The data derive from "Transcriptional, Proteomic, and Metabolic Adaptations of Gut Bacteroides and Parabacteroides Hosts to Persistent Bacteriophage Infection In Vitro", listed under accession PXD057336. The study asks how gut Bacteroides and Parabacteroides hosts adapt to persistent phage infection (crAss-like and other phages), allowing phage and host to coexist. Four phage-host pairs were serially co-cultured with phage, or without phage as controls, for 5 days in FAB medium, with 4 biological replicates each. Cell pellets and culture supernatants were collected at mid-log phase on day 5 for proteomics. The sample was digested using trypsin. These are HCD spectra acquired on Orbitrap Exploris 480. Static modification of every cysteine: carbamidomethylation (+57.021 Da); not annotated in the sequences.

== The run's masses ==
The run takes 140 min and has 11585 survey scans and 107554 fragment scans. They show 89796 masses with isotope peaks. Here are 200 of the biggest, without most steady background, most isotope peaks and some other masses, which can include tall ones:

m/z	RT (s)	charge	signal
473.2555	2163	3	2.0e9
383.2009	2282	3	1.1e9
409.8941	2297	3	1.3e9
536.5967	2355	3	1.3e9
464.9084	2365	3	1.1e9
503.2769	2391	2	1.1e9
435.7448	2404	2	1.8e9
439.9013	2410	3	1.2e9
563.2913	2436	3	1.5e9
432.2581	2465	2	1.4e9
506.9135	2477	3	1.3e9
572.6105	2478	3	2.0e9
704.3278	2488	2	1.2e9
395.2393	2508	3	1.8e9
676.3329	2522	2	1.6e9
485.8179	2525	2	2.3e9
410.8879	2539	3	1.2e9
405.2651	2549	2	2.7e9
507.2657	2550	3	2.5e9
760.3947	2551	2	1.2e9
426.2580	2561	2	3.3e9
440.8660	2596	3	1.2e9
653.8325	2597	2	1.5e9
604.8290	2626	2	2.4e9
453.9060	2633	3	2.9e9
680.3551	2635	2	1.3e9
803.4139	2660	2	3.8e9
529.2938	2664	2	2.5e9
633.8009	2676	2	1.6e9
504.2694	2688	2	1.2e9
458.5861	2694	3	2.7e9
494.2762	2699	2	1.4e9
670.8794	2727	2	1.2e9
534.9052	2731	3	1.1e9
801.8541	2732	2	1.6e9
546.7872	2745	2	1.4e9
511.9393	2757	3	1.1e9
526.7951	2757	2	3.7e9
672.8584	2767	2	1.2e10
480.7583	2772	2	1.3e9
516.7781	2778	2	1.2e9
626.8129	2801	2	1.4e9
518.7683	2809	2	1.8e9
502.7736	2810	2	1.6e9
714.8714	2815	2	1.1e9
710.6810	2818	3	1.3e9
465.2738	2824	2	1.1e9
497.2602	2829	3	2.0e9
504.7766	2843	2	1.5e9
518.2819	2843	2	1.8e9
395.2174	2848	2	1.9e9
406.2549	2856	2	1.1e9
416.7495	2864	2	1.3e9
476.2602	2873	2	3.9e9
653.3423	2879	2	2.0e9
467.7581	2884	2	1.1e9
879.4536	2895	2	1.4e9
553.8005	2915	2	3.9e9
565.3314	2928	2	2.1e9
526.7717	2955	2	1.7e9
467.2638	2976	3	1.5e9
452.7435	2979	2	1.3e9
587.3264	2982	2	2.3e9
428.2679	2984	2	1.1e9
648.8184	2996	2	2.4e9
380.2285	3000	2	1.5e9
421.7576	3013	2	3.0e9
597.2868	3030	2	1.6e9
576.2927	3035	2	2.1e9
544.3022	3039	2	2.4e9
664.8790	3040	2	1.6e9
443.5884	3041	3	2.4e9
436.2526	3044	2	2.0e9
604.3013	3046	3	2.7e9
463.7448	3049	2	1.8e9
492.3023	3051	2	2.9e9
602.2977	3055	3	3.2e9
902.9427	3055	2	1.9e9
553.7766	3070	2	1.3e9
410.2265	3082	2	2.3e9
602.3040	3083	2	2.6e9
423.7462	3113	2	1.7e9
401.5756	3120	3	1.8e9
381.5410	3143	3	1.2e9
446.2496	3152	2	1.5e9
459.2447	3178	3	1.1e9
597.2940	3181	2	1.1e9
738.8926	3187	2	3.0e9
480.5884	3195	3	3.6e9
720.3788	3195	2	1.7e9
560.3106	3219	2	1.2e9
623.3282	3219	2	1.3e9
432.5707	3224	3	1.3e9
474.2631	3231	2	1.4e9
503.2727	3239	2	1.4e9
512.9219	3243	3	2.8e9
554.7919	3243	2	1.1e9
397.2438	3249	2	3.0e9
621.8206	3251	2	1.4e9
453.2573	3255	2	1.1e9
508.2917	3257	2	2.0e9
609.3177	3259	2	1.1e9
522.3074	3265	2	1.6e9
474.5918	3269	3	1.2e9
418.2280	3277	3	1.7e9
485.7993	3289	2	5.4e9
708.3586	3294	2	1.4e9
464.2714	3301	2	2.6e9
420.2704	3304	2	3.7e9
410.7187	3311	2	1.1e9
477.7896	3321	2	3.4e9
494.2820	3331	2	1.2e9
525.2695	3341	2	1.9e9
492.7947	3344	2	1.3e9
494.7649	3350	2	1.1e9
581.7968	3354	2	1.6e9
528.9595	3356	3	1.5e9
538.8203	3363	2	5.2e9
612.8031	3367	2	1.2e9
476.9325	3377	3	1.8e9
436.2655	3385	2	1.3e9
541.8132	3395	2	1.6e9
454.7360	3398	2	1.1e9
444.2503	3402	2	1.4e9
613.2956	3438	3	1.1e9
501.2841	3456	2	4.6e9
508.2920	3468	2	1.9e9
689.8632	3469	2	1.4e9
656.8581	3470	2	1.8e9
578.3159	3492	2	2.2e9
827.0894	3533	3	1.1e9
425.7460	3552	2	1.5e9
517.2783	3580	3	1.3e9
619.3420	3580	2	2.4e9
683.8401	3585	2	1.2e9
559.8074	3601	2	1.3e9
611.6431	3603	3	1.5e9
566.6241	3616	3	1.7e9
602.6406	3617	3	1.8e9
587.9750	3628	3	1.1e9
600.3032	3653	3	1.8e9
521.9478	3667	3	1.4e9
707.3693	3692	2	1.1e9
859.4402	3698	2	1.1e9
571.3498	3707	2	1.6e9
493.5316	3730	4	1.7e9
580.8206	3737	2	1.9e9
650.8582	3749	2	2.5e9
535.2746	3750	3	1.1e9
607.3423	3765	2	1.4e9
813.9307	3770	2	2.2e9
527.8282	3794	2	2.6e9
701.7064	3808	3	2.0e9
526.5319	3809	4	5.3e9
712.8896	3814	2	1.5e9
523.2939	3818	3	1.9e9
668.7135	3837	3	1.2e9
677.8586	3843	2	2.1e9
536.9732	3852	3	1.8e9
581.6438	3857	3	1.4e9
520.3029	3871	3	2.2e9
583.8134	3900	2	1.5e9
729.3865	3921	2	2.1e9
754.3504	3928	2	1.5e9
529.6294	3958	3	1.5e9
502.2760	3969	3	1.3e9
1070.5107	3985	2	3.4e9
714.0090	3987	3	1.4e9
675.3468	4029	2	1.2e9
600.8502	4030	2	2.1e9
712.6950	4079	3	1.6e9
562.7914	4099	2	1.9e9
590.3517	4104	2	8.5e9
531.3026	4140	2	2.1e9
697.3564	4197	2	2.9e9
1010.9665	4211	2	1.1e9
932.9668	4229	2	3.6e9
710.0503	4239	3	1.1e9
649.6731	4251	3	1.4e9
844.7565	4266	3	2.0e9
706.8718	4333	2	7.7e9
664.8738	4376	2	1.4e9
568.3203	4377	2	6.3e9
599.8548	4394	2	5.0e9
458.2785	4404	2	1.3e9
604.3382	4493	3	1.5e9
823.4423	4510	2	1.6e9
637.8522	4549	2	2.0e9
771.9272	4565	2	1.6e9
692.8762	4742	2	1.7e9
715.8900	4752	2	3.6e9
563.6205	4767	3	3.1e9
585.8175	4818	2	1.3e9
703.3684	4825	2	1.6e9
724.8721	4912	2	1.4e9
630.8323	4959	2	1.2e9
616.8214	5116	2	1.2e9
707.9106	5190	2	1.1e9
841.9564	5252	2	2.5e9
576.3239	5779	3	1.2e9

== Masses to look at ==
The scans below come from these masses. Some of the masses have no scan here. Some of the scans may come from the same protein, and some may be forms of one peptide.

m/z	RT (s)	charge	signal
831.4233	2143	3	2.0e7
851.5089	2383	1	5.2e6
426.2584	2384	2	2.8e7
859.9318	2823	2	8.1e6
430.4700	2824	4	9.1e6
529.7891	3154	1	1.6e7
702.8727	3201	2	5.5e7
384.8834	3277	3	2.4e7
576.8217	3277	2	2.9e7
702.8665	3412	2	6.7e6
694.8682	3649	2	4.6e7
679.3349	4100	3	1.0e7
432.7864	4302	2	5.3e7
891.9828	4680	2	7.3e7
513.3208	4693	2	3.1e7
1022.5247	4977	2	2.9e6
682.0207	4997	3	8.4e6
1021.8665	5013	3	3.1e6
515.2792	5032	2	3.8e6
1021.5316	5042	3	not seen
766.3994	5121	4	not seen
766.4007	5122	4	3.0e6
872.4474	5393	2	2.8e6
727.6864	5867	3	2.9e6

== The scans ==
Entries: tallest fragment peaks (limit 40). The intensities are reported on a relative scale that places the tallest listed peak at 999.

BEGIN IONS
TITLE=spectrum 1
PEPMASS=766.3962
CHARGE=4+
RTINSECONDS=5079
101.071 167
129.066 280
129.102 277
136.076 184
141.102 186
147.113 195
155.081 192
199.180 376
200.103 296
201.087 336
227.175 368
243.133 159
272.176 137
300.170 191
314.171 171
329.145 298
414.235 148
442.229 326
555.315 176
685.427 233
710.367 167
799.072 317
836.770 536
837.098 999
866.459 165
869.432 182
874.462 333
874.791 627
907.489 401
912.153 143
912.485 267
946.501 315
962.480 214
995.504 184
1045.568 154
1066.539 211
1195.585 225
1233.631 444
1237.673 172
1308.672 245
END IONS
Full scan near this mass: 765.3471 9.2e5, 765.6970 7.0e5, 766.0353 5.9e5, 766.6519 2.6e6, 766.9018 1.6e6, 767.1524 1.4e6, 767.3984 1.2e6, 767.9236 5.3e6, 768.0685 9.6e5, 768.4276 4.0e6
Top hit: GAAELILNNDTHPSVEIDKVCTPGGITIK
Estimated probability: 90%
Peak assignments:
  837.098 y23 3+ 13C
  874.791 y24 3+ 13C
  836.770 y23 3+
  907.489 y17 2+
  874.462 y24 3+
  442.229 b5
  799.072 y22 3+
  946.501 y9
  329.145 b4
  200.103 b3
  129.066 b2
  129.102 y1-H2O
  912.485 y25 3+ 13C
  685.427 y7
  147.113 y1
  555.315 b6
  314.171 int AEL
  101.071 a2
  1045.568 y10
  414.235 a5
  912.153 y25 3+

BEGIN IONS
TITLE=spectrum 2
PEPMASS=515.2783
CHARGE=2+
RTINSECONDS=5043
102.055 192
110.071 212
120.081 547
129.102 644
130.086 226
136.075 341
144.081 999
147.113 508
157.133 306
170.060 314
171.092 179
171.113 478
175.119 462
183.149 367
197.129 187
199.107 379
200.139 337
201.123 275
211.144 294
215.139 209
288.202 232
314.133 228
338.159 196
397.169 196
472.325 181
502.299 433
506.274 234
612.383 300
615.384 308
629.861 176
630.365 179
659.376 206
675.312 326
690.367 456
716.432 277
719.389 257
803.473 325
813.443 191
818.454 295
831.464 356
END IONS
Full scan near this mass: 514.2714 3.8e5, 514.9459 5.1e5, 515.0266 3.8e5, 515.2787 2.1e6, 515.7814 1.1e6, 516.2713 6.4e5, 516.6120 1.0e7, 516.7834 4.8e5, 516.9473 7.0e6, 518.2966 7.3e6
Top hit: none found

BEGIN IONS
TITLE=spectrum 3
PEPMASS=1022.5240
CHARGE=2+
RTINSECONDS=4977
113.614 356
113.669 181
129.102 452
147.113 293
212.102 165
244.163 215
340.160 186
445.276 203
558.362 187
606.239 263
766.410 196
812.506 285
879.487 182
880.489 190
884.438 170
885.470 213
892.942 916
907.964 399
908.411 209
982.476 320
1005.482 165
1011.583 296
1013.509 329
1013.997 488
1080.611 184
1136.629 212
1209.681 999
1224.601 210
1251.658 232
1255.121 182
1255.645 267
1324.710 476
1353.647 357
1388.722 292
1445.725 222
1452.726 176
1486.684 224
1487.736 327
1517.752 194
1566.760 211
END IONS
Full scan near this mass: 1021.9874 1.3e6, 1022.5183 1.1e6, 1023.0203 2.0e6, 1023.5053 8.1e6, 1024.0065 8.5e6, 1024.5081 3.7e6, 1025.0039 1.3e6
Top hit: GINELEHDGYSSAIINAIK
Estimated probability: 90%
Peak assignments:
  1013.997 p-NH3 2+
  129.102 y1-H2O
  1013.509 p-H2O 2+
  147.113 y1
  1388.722 y13
  1251.658 y12
  1486.684 b14
  1136.629 y11
  908.411 b8
  445.276 y4
  1517.752 y14
  558.362 y5

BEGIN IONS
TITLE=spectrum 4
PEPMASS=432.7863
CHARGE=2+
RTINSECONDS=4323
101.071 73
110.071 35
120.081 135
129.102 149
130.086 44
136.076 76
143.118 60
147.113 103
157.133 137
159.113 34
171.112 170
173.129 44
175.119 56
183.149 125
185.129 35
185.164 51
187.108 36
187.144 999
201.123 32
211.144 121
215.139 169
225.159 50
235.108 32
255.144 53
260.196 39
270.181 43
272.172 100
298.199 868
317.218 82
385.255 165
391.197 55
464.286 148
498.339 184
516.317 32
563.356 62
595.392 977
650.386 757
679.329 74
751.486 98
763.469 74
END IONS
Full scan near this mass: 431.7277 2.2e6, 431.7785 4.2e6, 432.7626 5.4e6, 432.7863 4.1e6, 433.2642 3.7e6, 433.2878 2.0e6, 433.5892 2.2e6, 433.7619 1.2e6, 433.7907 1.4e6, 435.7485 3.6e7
Top hit: LGVPLIPR
Estimated probability: 99%
Peak assignments:
  595.392 y5
  298.199 y5 2+
  498.339 y4
  171.112 b2
  385.255 y3
  183.149 int PL-CO
  211.144 int PL
  272.172 y2
  751.486 y7
  143.118 a2
  175.119 y1
  255.144 y2-NH3
  270.181 b3
Another precursor seems to contribute: TLSVFGLK (2+, m/z 432.76): y1 147.113, b2 215.139, y2 260.196, y3 317.218, y4 464.286, y5 563.356, y6 650.386, y7 763.469

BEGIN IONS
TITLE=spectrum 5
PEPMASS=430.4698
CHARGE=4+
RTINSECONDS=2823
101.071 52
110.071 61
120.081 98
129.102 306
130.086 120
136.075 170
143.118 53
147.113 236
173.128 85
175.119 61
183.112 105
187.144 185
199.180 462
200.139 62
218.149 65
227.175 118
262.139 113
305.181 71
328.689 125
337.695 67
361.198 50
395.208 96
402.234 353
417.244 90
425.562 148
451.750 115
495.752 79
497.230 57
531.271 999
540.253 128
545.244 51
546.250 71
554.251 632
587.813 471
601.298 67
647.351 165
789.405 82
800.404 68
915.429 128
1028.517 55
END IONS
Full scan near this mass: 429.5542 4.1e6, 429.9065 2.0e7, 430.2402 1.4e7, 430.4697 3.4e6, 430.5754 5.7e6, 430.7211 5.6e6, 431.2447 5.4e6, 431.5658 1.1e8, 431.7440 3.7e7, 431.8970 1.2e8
Top hit: GLFHQHTDGNPLPSAK
Estimated probability: 90%
Peak assignments:
  554.251 b10 2+
  402.234 y4
  129.102 y1-H2O
  147.113 y1
  130.086 y1-NH3
  120.081 imm. F
  305.181 y3
  218.149 y2
  200.139 y2-H2O
  110.071 imm. H
  497.230 b9 2+
  143.118 a2
  101.071 imm. Q
  545.244 b10-H2O 2+

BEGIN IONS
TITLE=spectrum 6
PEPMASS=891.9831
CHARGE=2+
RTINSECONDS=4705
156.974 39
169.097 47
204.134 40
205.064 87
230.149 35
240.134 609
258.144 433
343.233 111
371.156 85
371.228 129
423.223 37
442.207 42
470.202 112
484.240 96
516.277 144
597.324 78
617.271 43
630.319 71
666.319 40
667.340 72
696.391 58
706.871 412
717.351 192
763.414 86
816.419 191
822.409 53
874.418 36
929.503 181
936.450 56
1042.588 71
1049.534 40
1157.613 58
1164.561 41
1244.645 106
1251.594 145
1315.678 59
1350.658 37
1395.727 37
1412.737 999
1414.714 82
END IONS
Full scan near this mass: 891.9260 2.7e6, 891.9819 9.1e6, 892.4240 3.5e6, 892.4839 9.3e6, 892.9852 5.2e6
Top hit: GSIIPASDIIVSNPSQGK
Estimated probability: 99%
Peak assignments:
  1412.737 y14
  240.134 b3-H2O
  258.144 b3
  706.871 y14 2+
  717.351 y7
  816.419 y8
  929.503 y9
  516.277 y5
  371.228 b4
  343.233 a4
  1244.645 y12
  484.240 int PASDI
  763.414 y15 2+
  371.156 int PASD
  597.324 int PASDII
  1042.588 y10
  630.319 y6
  1315.678 y13
  1157.613 y11
  169.097 int PA
  204.134 y2
  230.149 a3
Another precursor seems to contribute: GM(+15.99)LNVSDLNGVNTFER (2+, m/z 891.42): b2 205.064, y5 666.319, y7 822.409, y8 936.450, y9 1049.534, y10 1164.561, y11 1251.594, y12 1350.658

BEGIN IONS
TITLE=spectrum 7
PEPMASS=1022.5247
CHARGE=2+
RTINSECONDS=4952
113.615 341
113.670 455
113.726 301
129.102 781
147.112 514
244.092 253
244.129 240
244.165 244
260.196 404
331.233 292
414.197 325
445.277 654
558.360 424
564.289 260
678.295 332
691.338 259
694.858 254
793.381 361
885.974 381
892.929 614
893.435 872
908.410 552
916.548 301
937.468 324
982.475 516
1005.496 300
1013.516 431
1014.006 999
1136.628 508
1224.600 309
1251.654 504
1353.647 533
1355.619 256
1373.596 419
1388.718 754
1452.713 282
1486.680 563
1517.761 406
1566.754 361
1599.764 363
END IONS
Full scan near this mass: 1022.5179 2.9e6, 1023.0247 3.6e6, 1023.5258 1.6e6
The same precursor as scan 3 and at about the same time. The peaks in common include that scan's b14, y1, y4, y5, y11, y12, y13 and y14.
Top hit: GINELEHDGYSSAIINAIK
Estimated probability: 99%
Peak assignments:
  1014.006 p-NH3 2+
  893.435 b17 2+ 13C
  129.102 y1-H2O
  1388.718 y13
  445.277 y4
  892.929 b17 2+
  1486.680 b14
  908.410 b8
  147.112 y1
  1136.628 y11
  1251.654 y12
  1013.516 p-H2O 2+
  558.360 y5
  1373.596 b13
  1517.761 y14
  260.196 y2
  1599.764 b15
  793.381 b7
  678.295 b13-H2O 2+
  414.197 b4
  937.468 y17 2+
  916.548 y9
  331.233 y3
  694.858 y13 2+
  244.092 int NE

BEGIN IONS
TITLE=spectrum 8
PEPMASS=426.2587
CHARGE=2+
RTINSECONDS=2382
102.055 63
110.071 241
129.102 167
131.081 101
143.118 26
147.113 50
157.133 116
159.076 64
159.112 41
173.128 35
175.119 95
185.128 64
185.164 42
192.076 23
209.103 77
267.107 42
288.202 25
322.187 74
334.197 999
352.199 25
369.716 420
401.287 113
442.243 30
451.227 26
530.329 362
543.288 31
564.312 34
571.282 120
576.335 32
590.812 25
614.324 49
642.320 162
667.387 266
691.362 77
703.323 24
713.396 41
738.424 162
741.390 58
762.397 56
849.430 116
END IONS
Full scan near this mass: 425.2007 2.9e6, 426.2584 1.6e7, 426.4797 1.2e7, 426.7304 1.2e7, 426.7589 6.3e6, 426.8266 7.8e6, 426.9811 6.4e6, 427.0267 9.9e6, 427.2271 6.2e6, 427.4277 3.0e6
Top hit: IAHELLR
Estimated probability: 99%
Peak assignments:
  334.197 y5 2+
  369.716 y6 2+
  530.329 y4
  667.387 y5
  110.071 imm. H
  738.424 y6
  157.133 a2
  401.287 y3
  175.119 y1
  209.103 int AH
  322.187 b3
  185.128 b2
  102.055 imm. E
  267.107 int HE
  564.312 b5
  451.227 b4
  288.202 y2
Another precursor seems to contribute: VRGEEAVISADDSKVK (4+, m/z 426.48): y1 147.113, b4 442.243, b5 571.282, y5 576.335, b6 642.320, y6 691.362, b7 741.390, y7 762.397, y8 849.430

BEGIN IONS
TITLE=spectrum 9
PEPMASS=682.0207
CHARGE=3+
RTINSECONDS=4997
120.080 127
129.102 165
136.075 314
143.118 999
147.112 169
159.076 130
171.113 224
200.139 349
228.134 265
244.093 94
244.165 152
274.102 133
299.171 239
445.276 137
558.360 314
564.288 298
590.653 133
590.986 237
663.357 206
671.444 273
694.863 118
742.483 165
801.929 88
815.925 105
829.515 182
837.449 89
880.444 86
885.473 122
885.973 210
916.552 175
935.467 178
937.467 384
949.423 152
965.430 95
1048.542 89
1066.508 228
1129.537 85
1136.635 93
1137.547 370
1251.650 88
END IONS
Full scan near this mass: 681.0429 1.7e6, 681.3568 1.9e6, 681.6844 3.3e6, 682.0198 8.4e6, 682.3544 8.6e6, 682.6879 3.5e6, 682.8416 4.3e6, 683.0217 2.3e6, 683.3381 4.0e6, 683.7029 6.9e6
Same neutral mass as scan 7, at another charge. The peaks in common include that scan's y1, y4, y5, y9, y11, y12, y13 2+ and y17 2+.
Top hit: GINELEHDGYSSAIINAIK
Estimated probability: 90%
Peak assignments:
  143.118 a2
  937.467 y17 2+
  136.075 imm. Y
  558.360 y5
  671.444 y6
  171.113 b2
  829.515 y8
  916.552 y9
  147.112 y1
  129.102 y1-H2O
  742.483 y7
  445.276 y4
  159.076 int SA
  694.863 y13 2+
  815.925 y15 2+
  965.430 b9
  244.093 int NE
  1136.635 y11
  1251.650 y12
  880.444 y16 2+
Another precursor seems to contribute: NLAMMNVIAMEK (2+, m/z 682.84): b2 228.134, b3 299.171, y8 935.467, y9 1066.508, y10 1137.547

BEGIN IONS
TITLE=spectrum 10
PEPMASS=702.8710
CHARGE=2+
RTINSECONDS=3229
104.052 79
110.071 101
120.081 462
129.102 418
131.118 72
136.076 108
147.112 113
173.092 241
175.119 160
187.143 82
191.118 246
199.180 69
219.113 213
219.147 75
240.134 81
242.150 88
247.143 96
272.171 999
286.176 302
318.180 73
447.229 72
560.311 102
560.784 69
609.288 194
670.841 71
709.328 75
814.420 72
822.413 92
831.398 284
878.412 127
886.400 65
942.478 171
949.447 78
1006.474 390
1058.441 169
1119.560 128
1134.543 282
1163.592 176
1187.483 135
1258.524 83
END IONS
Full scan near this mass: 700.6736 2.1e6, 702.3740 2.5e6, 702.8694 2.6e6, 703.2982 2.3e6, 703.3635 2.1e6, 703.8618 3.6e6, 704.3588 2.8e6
Top hit: TAIIGAGNM(+15.99)GGSIAR
Estimated probability: 90%
Peak assignments:
  1006.474 y11
  286.176 b3
  173.092 b2
  942.478 y11-CH4SO
  175.119 y1
  1119.560 y12
  878.412 y9
  560.311 y6
  242.150 int IGA
  104.052 imm. M
  949.447 y10
  814.420 y9-CH4SO

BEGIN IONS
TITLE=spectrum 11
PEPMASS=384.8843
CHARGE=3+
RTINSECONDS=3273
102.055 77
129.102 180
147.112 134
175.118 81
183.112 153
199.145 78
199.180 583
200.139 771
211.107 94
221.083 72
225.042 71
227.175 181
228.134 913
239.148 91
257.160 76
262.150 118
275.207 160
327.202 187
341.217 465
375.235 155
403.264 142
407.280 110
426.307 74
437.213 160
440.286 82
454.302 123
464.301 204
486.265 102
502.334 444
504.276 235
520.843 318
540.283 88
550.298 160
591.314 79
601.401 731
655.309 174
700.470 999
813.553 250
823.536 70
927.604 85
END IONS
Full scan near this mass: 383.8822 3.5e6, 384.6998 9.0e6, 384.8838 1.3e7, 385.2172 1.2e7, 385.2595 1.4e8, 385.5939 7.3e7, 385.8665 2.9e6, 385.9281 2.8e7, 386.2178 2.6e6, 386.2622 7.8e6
Top hit: ALHDIVELSR
Estimated probability: 90%
Peak assignments:
  504.276 y4
  437.213 b4
  550.298 b5
  375.235 y3
  262.150 y2
  486.265 y4-H2O
  175.118 y1
  102.055 imm. E
Another precursor seems to contribute: ILNIVVVQKK (3+, m/z 385.26): y1 147.112, b2 227.175, y2 275.207, b3 341.217, y3 403.264, b4 454.302, y4 502.334, y5 601.401, y6 700.470, y7 813.553

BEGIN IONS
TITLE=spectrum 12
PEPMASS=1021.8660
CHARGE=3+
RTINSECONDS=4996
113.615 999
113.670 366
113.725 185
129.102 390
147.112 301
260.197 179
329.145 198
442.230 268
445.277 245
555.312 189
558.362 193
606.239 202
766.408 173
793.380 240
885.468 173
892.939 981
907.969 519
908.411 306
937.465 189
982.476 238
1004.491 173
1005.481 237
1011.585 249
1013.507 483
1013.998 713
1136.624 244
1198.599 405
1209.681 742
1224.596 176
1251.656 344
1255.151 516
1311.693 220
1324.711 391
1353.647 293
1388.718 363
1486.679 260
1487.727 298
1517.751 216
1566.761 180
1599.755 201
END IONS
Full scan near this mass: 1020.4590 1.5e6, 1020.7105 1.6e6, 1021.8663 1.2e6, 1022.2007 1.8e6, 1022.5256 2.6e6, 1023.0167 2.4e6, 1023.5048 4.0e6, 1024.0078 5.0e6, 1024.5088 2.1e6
Top hit: unassigned

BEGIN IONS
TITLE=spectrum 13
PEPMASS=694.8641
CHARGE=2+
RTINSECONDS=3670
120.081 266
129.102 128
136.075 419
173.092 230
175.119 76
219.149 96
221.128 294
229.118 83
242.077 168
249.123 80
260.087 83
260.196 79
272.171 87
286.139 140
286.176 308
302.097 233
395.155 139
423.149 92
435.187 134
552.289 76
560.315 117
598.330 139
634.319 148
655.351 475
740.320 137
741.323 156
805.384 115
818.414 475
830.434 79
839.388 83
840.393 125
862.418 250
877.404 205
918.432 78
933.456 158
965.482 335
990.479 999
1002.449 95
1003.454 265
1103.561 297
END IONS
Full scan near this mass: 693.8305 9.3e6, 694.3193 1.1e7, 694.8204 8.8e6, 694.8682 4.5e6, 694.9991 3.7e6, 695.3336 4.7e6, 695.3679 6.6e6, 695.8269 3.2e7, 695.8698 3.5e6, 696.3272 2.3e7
Against scan 10, the neutral mass is about 16.01 Da lighter. The peaks in common include that scan's b2, b3, y1 and y6. Shifted by that mass: that scan's y9 to 862.418, y11 to 990.479, y12 to 1103.561.
Top hit: TAIIGAGNMGGSIAR
Estimated probability: 90%
Peak assignments:
  990.479 y11
  286.176 b3
  1103.561 y12
  862.418 y9
  173.092 b2
  933.456 y10
  560.315 y6
  552.289 y12 2+
  175.119 y1

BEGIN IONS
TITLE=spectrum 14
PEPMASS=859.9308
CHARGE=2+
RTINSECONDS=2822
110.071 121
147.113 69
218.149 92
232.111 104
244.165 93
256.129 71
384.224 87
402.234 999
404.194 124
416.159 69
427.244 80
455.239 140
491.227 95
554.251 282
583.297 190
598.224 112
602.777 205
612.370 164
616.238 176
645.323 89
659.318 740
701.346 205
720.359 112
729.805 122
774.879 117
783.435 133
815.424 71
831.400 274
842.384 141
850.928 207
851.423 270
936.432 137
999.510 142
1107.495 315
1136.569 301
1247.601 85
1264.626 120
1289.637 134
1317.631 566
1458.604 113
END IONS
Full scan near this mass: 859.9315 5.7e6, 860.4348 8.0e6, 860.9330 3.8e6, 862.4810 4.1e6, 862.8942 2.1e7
Same neutral mass as scan 5, at another charge and at about the same time. Recurring here: that scan's b10 2+, y1, y2 and y4.
Top hit: GLFHQHTDGNPLPSAK
Estimated probability: 99%
Peak assignments:
  402.234 y4
  659.318 b12 2+
  1317.631 b12
  1107.495 b10
  1136.569 y11
  554.251 b10 2+
  851.423 p-NH3 2+
  850.928 p-H2O 2+
  602.777 b11 2+
  701.346 y13 2+
  583.297 b5
  612.370 y6
  999.510 y10
  455.239 b4
  936.432 b8
  1289.637 a12
  783.435 y8
  110.071 imm. H
  1264.626 y12
  774.879 y14 2+
  720.359 b6
  218.149 y2
  384.224 y4-H2O
  1247.601 y12-NH3
  427.244 a4
  256.129 int PSA
  147.113 y1

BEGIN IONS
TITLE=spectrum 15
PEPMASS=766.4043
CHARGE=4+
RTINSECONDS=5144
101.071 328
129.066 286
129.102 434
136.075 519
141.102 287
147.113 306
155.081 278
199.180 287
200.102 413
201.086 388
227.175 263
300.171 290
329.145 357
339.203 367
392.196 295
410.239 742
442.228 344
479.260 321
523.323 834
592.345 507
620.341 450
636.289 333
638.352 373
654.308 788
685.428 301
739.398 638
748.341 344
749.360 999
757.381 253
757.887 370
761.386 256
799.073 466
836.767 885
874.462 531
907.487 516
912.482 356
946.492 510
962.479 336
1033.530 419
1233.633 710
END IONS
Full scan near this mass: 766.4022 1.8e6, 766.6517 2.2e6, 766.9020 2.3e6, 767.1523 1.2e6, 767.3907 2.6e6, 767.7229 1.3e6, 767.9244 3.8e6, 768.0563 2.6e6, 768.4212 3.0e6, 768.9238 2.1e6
The same precursor as scan 1. Recurring here: that scan's b5, y1, y7, y9, y17 2+, y22 3+, y23 3+ and y24 3+.
Top hit: GAAELILNNDTHPSVEIDKVCTPGGITIK
Estimated probability: 90%
Peak assignments:
  836.767 y23 3+
  874.462 y24 3+
  907.487 y17 2+
  946.492 y9
  799.073 y22 3+
  129.102 y1-H2O
  200.102 b3
  757.887 b15-H2O 2+
  329.145 b4
  442.228 b5
  101.071 a2
  147.113 y1
  685.428 y7
  129.066 b2

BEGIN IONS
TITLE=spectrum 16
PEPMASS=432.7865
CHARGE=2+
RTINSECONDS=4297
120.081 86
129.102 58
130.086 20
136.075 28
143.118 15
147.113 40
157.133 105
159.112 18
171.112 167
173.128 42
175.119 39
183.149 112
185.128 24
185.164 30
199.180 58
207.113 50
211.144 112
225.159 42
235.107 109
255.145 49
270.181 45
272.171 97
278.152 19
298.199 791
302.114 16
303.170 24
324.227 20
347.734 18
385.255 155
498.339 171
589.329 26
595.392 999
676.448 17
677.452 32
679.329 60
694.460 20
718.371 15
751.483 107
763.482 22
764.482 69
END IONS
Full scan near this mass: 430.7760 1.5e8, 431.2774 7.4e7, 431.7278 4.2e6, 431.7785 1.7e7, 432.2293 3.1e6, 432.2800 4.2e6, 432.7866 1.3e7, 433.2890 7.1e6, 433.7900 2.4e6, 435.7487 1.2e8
Same precursor as scan 4 and at about the same time. Recurring here: scan 4's b3, y1, y2, y3, y4, y5, y5 2+ and y7.
Top hit: LGVPLIPR
Estimated probability: 99%
Peak assignments:
  595.392 y5
  298.199 y5 2+
  498.339 y4
  171.112 b2
  385.255 y3
  183.149 int PL-CO
  211.144 int PL
  751.483 y7
  272.171 y2
  255.145 y2-NH3
  270.181 b3
  175.119 y1
  694.460 y6
  324.227 int PLI
  347.734 y6 2+
  143.118 a2

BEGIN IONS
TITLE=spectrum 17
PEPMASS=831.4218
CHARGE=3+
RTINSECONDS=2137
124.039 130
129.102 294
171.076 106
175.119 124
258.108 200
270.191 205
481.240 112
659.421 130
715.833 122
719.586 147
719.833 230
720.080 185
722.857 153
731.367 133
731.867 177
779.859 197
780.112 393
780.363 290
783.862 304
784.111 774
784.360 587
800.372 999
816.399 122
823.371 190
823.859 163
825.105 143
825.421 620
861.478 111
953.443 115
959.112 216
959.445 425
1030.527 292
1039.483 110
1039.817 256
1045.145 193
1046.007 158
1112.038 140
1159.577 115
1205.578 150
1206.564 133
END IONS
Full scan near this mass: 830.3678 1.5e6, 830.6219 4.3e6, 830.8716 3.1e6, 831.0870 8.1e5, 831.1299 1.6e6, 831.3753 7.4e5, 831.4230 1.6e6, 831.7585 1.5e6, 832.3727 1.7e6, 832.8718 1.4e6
Top hit: not identified

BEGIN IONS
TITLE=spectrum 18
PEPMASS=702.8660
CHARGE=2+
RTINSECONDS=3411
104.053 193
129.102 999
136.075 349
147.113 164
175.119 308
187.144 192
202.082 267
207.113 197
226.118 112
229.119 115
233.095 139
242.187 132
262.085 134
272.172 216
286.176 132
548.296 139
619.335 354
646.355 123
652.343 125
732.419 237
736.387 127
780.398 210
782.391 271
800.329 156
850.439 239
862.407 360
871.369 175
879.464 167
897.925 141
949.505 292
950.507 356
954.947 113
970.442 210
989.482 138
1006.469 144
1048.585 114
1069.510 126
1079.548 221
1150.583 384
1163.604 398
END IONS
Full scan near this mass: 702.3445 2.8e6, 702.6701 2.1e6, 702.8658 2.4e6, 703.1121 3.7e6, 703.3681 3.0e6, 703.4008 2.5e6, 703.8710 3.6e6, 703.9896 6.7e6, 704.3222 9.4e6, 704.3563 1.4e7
The same precursor as scan 10, but 3 min later. The peaks in common include scan 10's b3, y1 and y11.
Top hit: TAIIGAGNM(+15.99)GGSIAR
Estimated probability: 90%
Peak assignments:
  175.119 y1
  104.053 imm. M
  1006.469 y11
  286.176 b3
  652.343 y14 2+
Another precursor seems to contribute: LKDVVNGYVLER (2+, m/z 702.90): b2 242.187, y7 850.439, y8 949.505, y9 1048.585, y10 1163.604

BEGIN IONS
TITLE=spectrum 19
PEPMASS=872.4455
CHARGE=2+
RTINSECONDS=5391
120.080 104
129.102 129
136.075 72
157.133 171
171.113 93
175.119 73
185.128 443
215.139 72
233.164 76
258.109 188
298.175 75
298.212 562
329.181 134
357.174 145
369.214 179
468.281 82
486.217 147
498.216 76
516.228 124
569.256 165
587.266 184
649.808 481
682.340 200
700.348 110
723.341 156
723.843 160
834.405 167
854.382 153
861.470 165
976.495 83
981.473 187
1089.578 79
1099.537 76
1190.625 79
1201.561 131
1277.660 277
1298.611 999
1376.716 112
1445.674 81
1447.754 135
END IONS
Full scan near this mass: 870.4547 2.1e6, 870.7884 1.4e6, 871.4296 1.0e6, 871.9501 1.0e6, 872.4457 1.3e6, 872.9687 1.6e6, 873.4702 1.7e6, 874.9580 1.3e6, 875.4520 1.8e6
Top hit: AILFPGYFGNSTVNSR selected as M+1
Estimated probability: 90%
Peak assignments:
  1298.611 y12
  298.212 b3
  649.808 y12 2+
  185.128 b2
  981.473 y9
  157.133 a2
  834.405 y8
  723.843 y13 2+ 13C
  723.341 y13 2+
  1201.561 y11
  120.080 imm. F
  1445.674 y13
  175.119 y1
  136.075 imm. Y

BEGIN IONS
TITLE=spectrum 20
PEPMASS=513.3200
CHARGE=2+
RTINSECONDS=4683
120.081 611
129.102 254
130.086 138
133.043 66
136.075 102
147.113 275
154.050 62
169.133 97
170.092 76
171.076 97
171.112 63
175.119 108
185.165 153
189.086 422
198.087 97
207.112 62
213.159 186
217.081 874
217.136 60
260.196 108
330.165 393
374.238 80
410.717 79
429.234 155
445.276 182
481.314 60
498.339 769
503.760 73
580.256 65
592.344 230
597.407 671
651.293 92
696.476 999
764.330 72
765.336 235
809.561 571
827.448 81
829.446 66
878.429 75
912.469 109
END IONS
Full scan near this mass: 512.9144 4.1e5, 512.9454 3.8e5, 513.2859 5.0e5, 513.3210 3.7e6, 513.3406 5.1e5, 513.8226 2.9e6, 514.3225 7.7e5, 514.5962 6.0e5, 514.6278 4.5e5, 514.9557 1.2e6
Top hit: SEIVVPLIR
Estimated probability: 99%
Peak assignments:
  696.476 y6
  217.081 b2
  498.339 y4
  597.407 y5
  809.561 y7
  189.086 a2
  330.165 b3
  213.159 int IV
  429.234 b4
  185.165 int IV-CO
  175.119 y1
  481.314 y4-NH3

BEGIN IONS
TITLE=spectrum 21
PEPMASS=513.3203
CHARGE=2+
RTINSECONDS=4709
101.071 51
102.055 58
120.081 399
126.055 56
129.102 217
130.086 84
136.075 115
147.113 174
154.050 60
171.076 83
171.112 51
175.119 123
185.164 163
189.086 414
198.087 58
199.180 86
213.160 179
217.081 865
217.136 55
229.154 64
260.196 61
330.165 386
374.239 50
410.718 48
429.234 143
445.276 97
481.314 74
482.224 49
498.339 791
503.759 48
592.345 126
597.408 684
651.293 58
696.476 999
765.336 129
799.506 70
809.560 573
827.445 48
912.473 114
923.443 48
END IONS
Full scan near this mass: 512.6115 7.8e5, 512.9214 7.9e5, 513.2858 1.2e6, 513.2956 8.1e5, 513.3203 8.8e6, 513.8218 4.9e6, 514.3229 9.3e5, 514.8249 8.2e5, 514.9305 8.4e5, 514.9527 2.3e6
Same precursor as scan 20 and at about the same time. Shared peaks include scan 20's b2, b3, b4, y1, y4, y5, y6 and y7.
Top hit: SEIVVPLIR
Estimated probability: 99%
Peak assignments:
  696.476 y6
  217.081 b2
  498.339 y4
  597.408 y5
  809.560 y7
  189.086 a2
  330.165 b3
  213.160 int IV
  185.164 int IV-CO
  429.234 b4
  175.119 y1
  481.314 y4-NH3
  102.055 imm. E

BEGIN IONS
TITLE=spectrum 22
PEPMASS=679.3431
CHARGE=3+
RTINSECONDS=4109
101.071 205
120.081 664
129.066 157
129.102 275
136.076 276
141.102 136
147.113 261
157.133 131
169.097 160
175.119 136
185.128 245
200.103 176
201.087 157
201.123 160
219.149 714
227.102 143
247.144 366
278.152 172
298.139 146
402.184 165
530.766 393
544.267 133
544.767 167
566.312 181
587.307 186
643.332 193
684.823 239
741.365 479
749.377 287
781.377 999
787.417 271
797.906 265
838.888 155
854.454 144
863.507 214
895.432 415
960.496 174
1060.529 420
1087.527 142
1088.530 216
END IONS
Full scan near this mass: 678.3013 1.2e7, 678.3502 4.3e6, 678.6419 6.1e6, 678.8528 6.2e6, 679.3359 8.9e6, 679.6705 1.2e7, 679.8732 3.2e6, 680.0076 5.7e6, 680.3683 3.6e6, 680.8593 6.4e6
Compared with scan 1, this peptide measures about 1026.55 Da lighter. Recurring here: scan 1's b2, b3 and y1.
Top hit: GAAELILNNDTHPSVEIDK
Estimated probability: 90%
Peak assignments:
  741.365 y13 2+
  129.102 y1-H2O
  787.417 y7
  797.906 y14 2+
  147.113 y1
  684.823 y12 2+
  101.071 a2
  200.103 b3
  129.066 b2
  854.454 y15 2+

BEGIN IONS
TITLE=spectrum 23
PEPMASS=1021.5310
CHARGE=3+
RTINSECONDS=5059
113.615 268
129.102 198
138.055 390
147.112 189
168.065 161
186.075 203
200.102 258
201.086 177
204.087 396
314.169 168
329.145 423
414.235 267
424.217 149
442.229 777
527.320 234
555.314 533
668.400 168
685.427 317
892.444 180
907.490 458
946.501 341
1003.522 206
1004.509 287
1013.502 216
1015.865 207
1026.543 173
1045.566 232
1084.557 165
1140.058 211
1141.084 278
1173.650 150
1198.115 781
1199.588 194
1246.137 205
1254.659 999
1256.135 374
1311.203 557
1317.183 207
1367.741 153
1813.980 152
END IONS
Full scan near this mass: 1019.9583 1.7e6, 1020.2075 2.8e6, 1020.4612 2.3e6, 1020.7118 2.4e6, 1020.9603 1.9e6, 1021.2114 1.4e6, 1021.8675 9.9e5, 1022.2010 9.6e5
The same neutral mass as scan 1, in a different charge state and at about the same time. Shared peaks include that scan's b4, b5, b6, y1, y7, y9, y10 and y17 2+.
Top hit: GAAELILNNDTHPSVEIDKVCTPGGITIK
Estimated probability: 90%
Peak assignments:
  1254.659 y23 2+
  1198.115 y22 2+
  442.229 b5
  1311.203 y24 2+
  555.314 b6
  907.490 y17 2+
  329.145 b4
  946.501 y9
  685.427 y7
  1141.084 y21 2+
  414.235 a5
  200.102 b3
  527.320 a6
  1045.566 y10
  1015.865 p-NH3 3+
  1246.137 y23-NH3 2+
  129.102 y1-H2O
  147.112 y1
  201.086 int AE
  1026.543 y19 2+
  314.169 int AEL
  668.400 b7
  1367.741 y25 2+
  1813.980 y17
  1173.650 y11
  424.217 b5-H2O

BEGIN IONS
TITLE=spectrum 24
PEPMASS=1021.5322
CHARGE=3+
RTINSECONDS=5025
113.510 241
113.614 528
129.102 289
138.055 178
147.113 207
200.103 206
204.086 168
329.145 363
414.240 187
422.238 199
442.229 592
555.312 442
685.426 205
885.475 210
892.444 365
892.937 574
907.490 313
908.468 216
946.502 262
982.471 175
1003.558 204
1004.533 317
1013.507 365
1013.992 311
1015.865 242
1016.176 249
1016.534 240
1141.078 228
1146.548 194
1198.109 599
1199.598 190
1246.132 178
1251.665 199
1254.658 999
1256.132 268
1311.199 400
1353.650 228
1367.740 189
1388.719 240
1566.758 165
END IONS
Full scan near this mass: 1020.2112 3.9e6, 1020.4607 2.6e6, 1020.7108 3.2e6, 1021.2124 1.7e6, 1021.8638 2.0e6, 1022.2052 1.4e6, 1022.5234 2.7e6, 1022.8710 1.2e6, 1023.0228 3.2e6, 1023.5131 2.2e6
Same precursor as scan 23. Recurring here: scan 23's b5, b6, y1, y7, y9, y17 2+, y21 2+ and y22 2+.
Top hit: GAAELILNNDTHPSVEIDKVCTPGGITIK
Estimated probability: 90%
Peak assignments:
  1198.109 y22 2+
  442.229 b5
  555.312 b6
  329.145 b4
  907.490 y17 2+
  129.102 y1-H2O
  946.502 y9
  1015.865 p-NH3 3+
  1141.078 y21 2+
  147.113 y1
  200.103 b3
  685.426 y7
  1246.132 y23-NH3 2+

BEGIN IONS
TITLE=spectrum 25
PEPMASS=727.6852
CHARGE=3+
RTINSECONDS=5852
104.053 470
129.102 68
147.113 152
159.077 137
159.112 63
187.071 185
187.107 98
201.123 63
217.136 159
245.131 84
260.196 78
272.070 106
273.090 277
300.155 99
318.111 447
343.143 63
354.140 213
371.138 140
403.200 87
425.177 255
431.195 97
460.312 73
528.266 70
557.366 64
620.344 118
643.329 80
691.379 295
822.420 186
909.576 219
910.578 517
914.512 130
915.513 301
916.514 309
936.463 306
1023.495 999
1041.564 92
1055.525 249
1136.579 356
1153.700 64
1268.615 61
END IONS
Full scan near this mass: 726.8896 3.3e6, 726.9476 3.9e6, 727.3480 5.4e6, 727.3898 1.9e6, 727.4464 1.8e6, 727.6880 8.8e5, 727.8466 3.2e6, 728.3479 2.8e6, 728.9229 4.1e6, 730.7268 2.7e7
Top hit: no reliable match
Several fragments fit a peptide of similar m/z: DAMLSNMACSLIK (2+, m/z 727.34): y1 147.113, b2 187.071, y2 260.196, b3 318.111, b4 431.195, y4 460.312, y5 620.344, y6 691.379, y7 822.420, y8 936.463, y9 1023.495, y10 1136.579

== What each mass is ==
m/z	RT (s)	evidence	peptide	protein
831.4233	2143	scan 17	unknown	-
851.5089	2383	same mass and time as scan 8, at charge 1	IAHELLR	Serine acetyltransferase (A0A4Q5H4H2)
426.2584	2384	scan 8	IAHELLR	Serine acetyltransferase (A0A4Q5H4H2)
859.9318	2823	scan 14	GLFHQHTDGNPLPSAK	Serine acetyltransferase (A0A4Q5H4H2)
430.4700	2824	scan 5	GLFHQHTDGNPLPSAK	Serine acetyltransferase (A0A4Q5H4H2)
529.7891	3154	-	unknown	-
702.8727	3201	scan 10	TAIIGAGNM(+15.99)GGSIAR	proC
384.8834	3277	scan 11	ALHDIVELSR	Serine acetyltransferase (A0A4Q5H4H2)
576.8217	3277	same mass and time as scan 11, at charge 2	ALHDIVELSR	Serine acetyltransferase (A0A4Q5H4H2)
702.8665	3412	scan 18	TAIIGAGNM(+15.99)GGSIAR	proC
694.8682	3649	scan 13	TAIIGAGNMGGSIAR	proC
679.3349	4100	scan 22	GAAELILNNDTHPSVEIDK	proC
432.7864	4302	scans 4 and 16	LGVPLIPR	Serine acetyltransferase (A0A4Q5H4H2)
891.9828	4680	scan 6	GSIIPASDIIVSNPSQGK	proC
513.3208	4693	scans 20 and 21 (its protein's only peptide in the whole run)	SEIVVPLIR	msrC (rests on one peptide)
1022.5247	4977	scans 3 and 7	GINELEHDGYSSAIINAIK	proC
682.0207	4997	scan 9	GINELEHDGYSSAIINAIK	proC
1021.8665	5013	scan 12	unknown	-
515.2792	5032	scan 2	unknown	-
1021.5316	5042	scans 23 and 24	GAAELILNNDTHPSVEIDKVCTPGGITIK	proC
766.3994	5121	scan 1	GAAELILNNDTHPSVEIDKVCTPGGITIK	proC
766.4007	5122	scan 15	GAAELILNNDTHPSVEIDKVCTPGGITIK	proC
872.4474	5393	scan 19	AILFPGYFGNSTVNSR selected as M+1	Serine acetyltransferase (A0A4Q5H4H2)
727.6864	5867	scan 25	unknown	-

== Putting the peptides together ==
- Scans 1, 3, 6, 7, 9, 10, 13, 15, 18, 22, 23 and 24: 5 peptides of Pyrroline-5-carboxylate reductase (proC, A0A6N2X8M3, Bacteroides intestinalis). These scans cover residues 3-17, 22-39 and 207-254 of its 258 residues.
- Scans 4, 5, 8, 11, 14, 16 and 19: 5 peptides of Serine acetyltransferase (EAJ06_21880, A0A4Q5H4H2, Bacteroides intestinalis). These scans cover residues 25-66 and 163-177 of its 299 residues.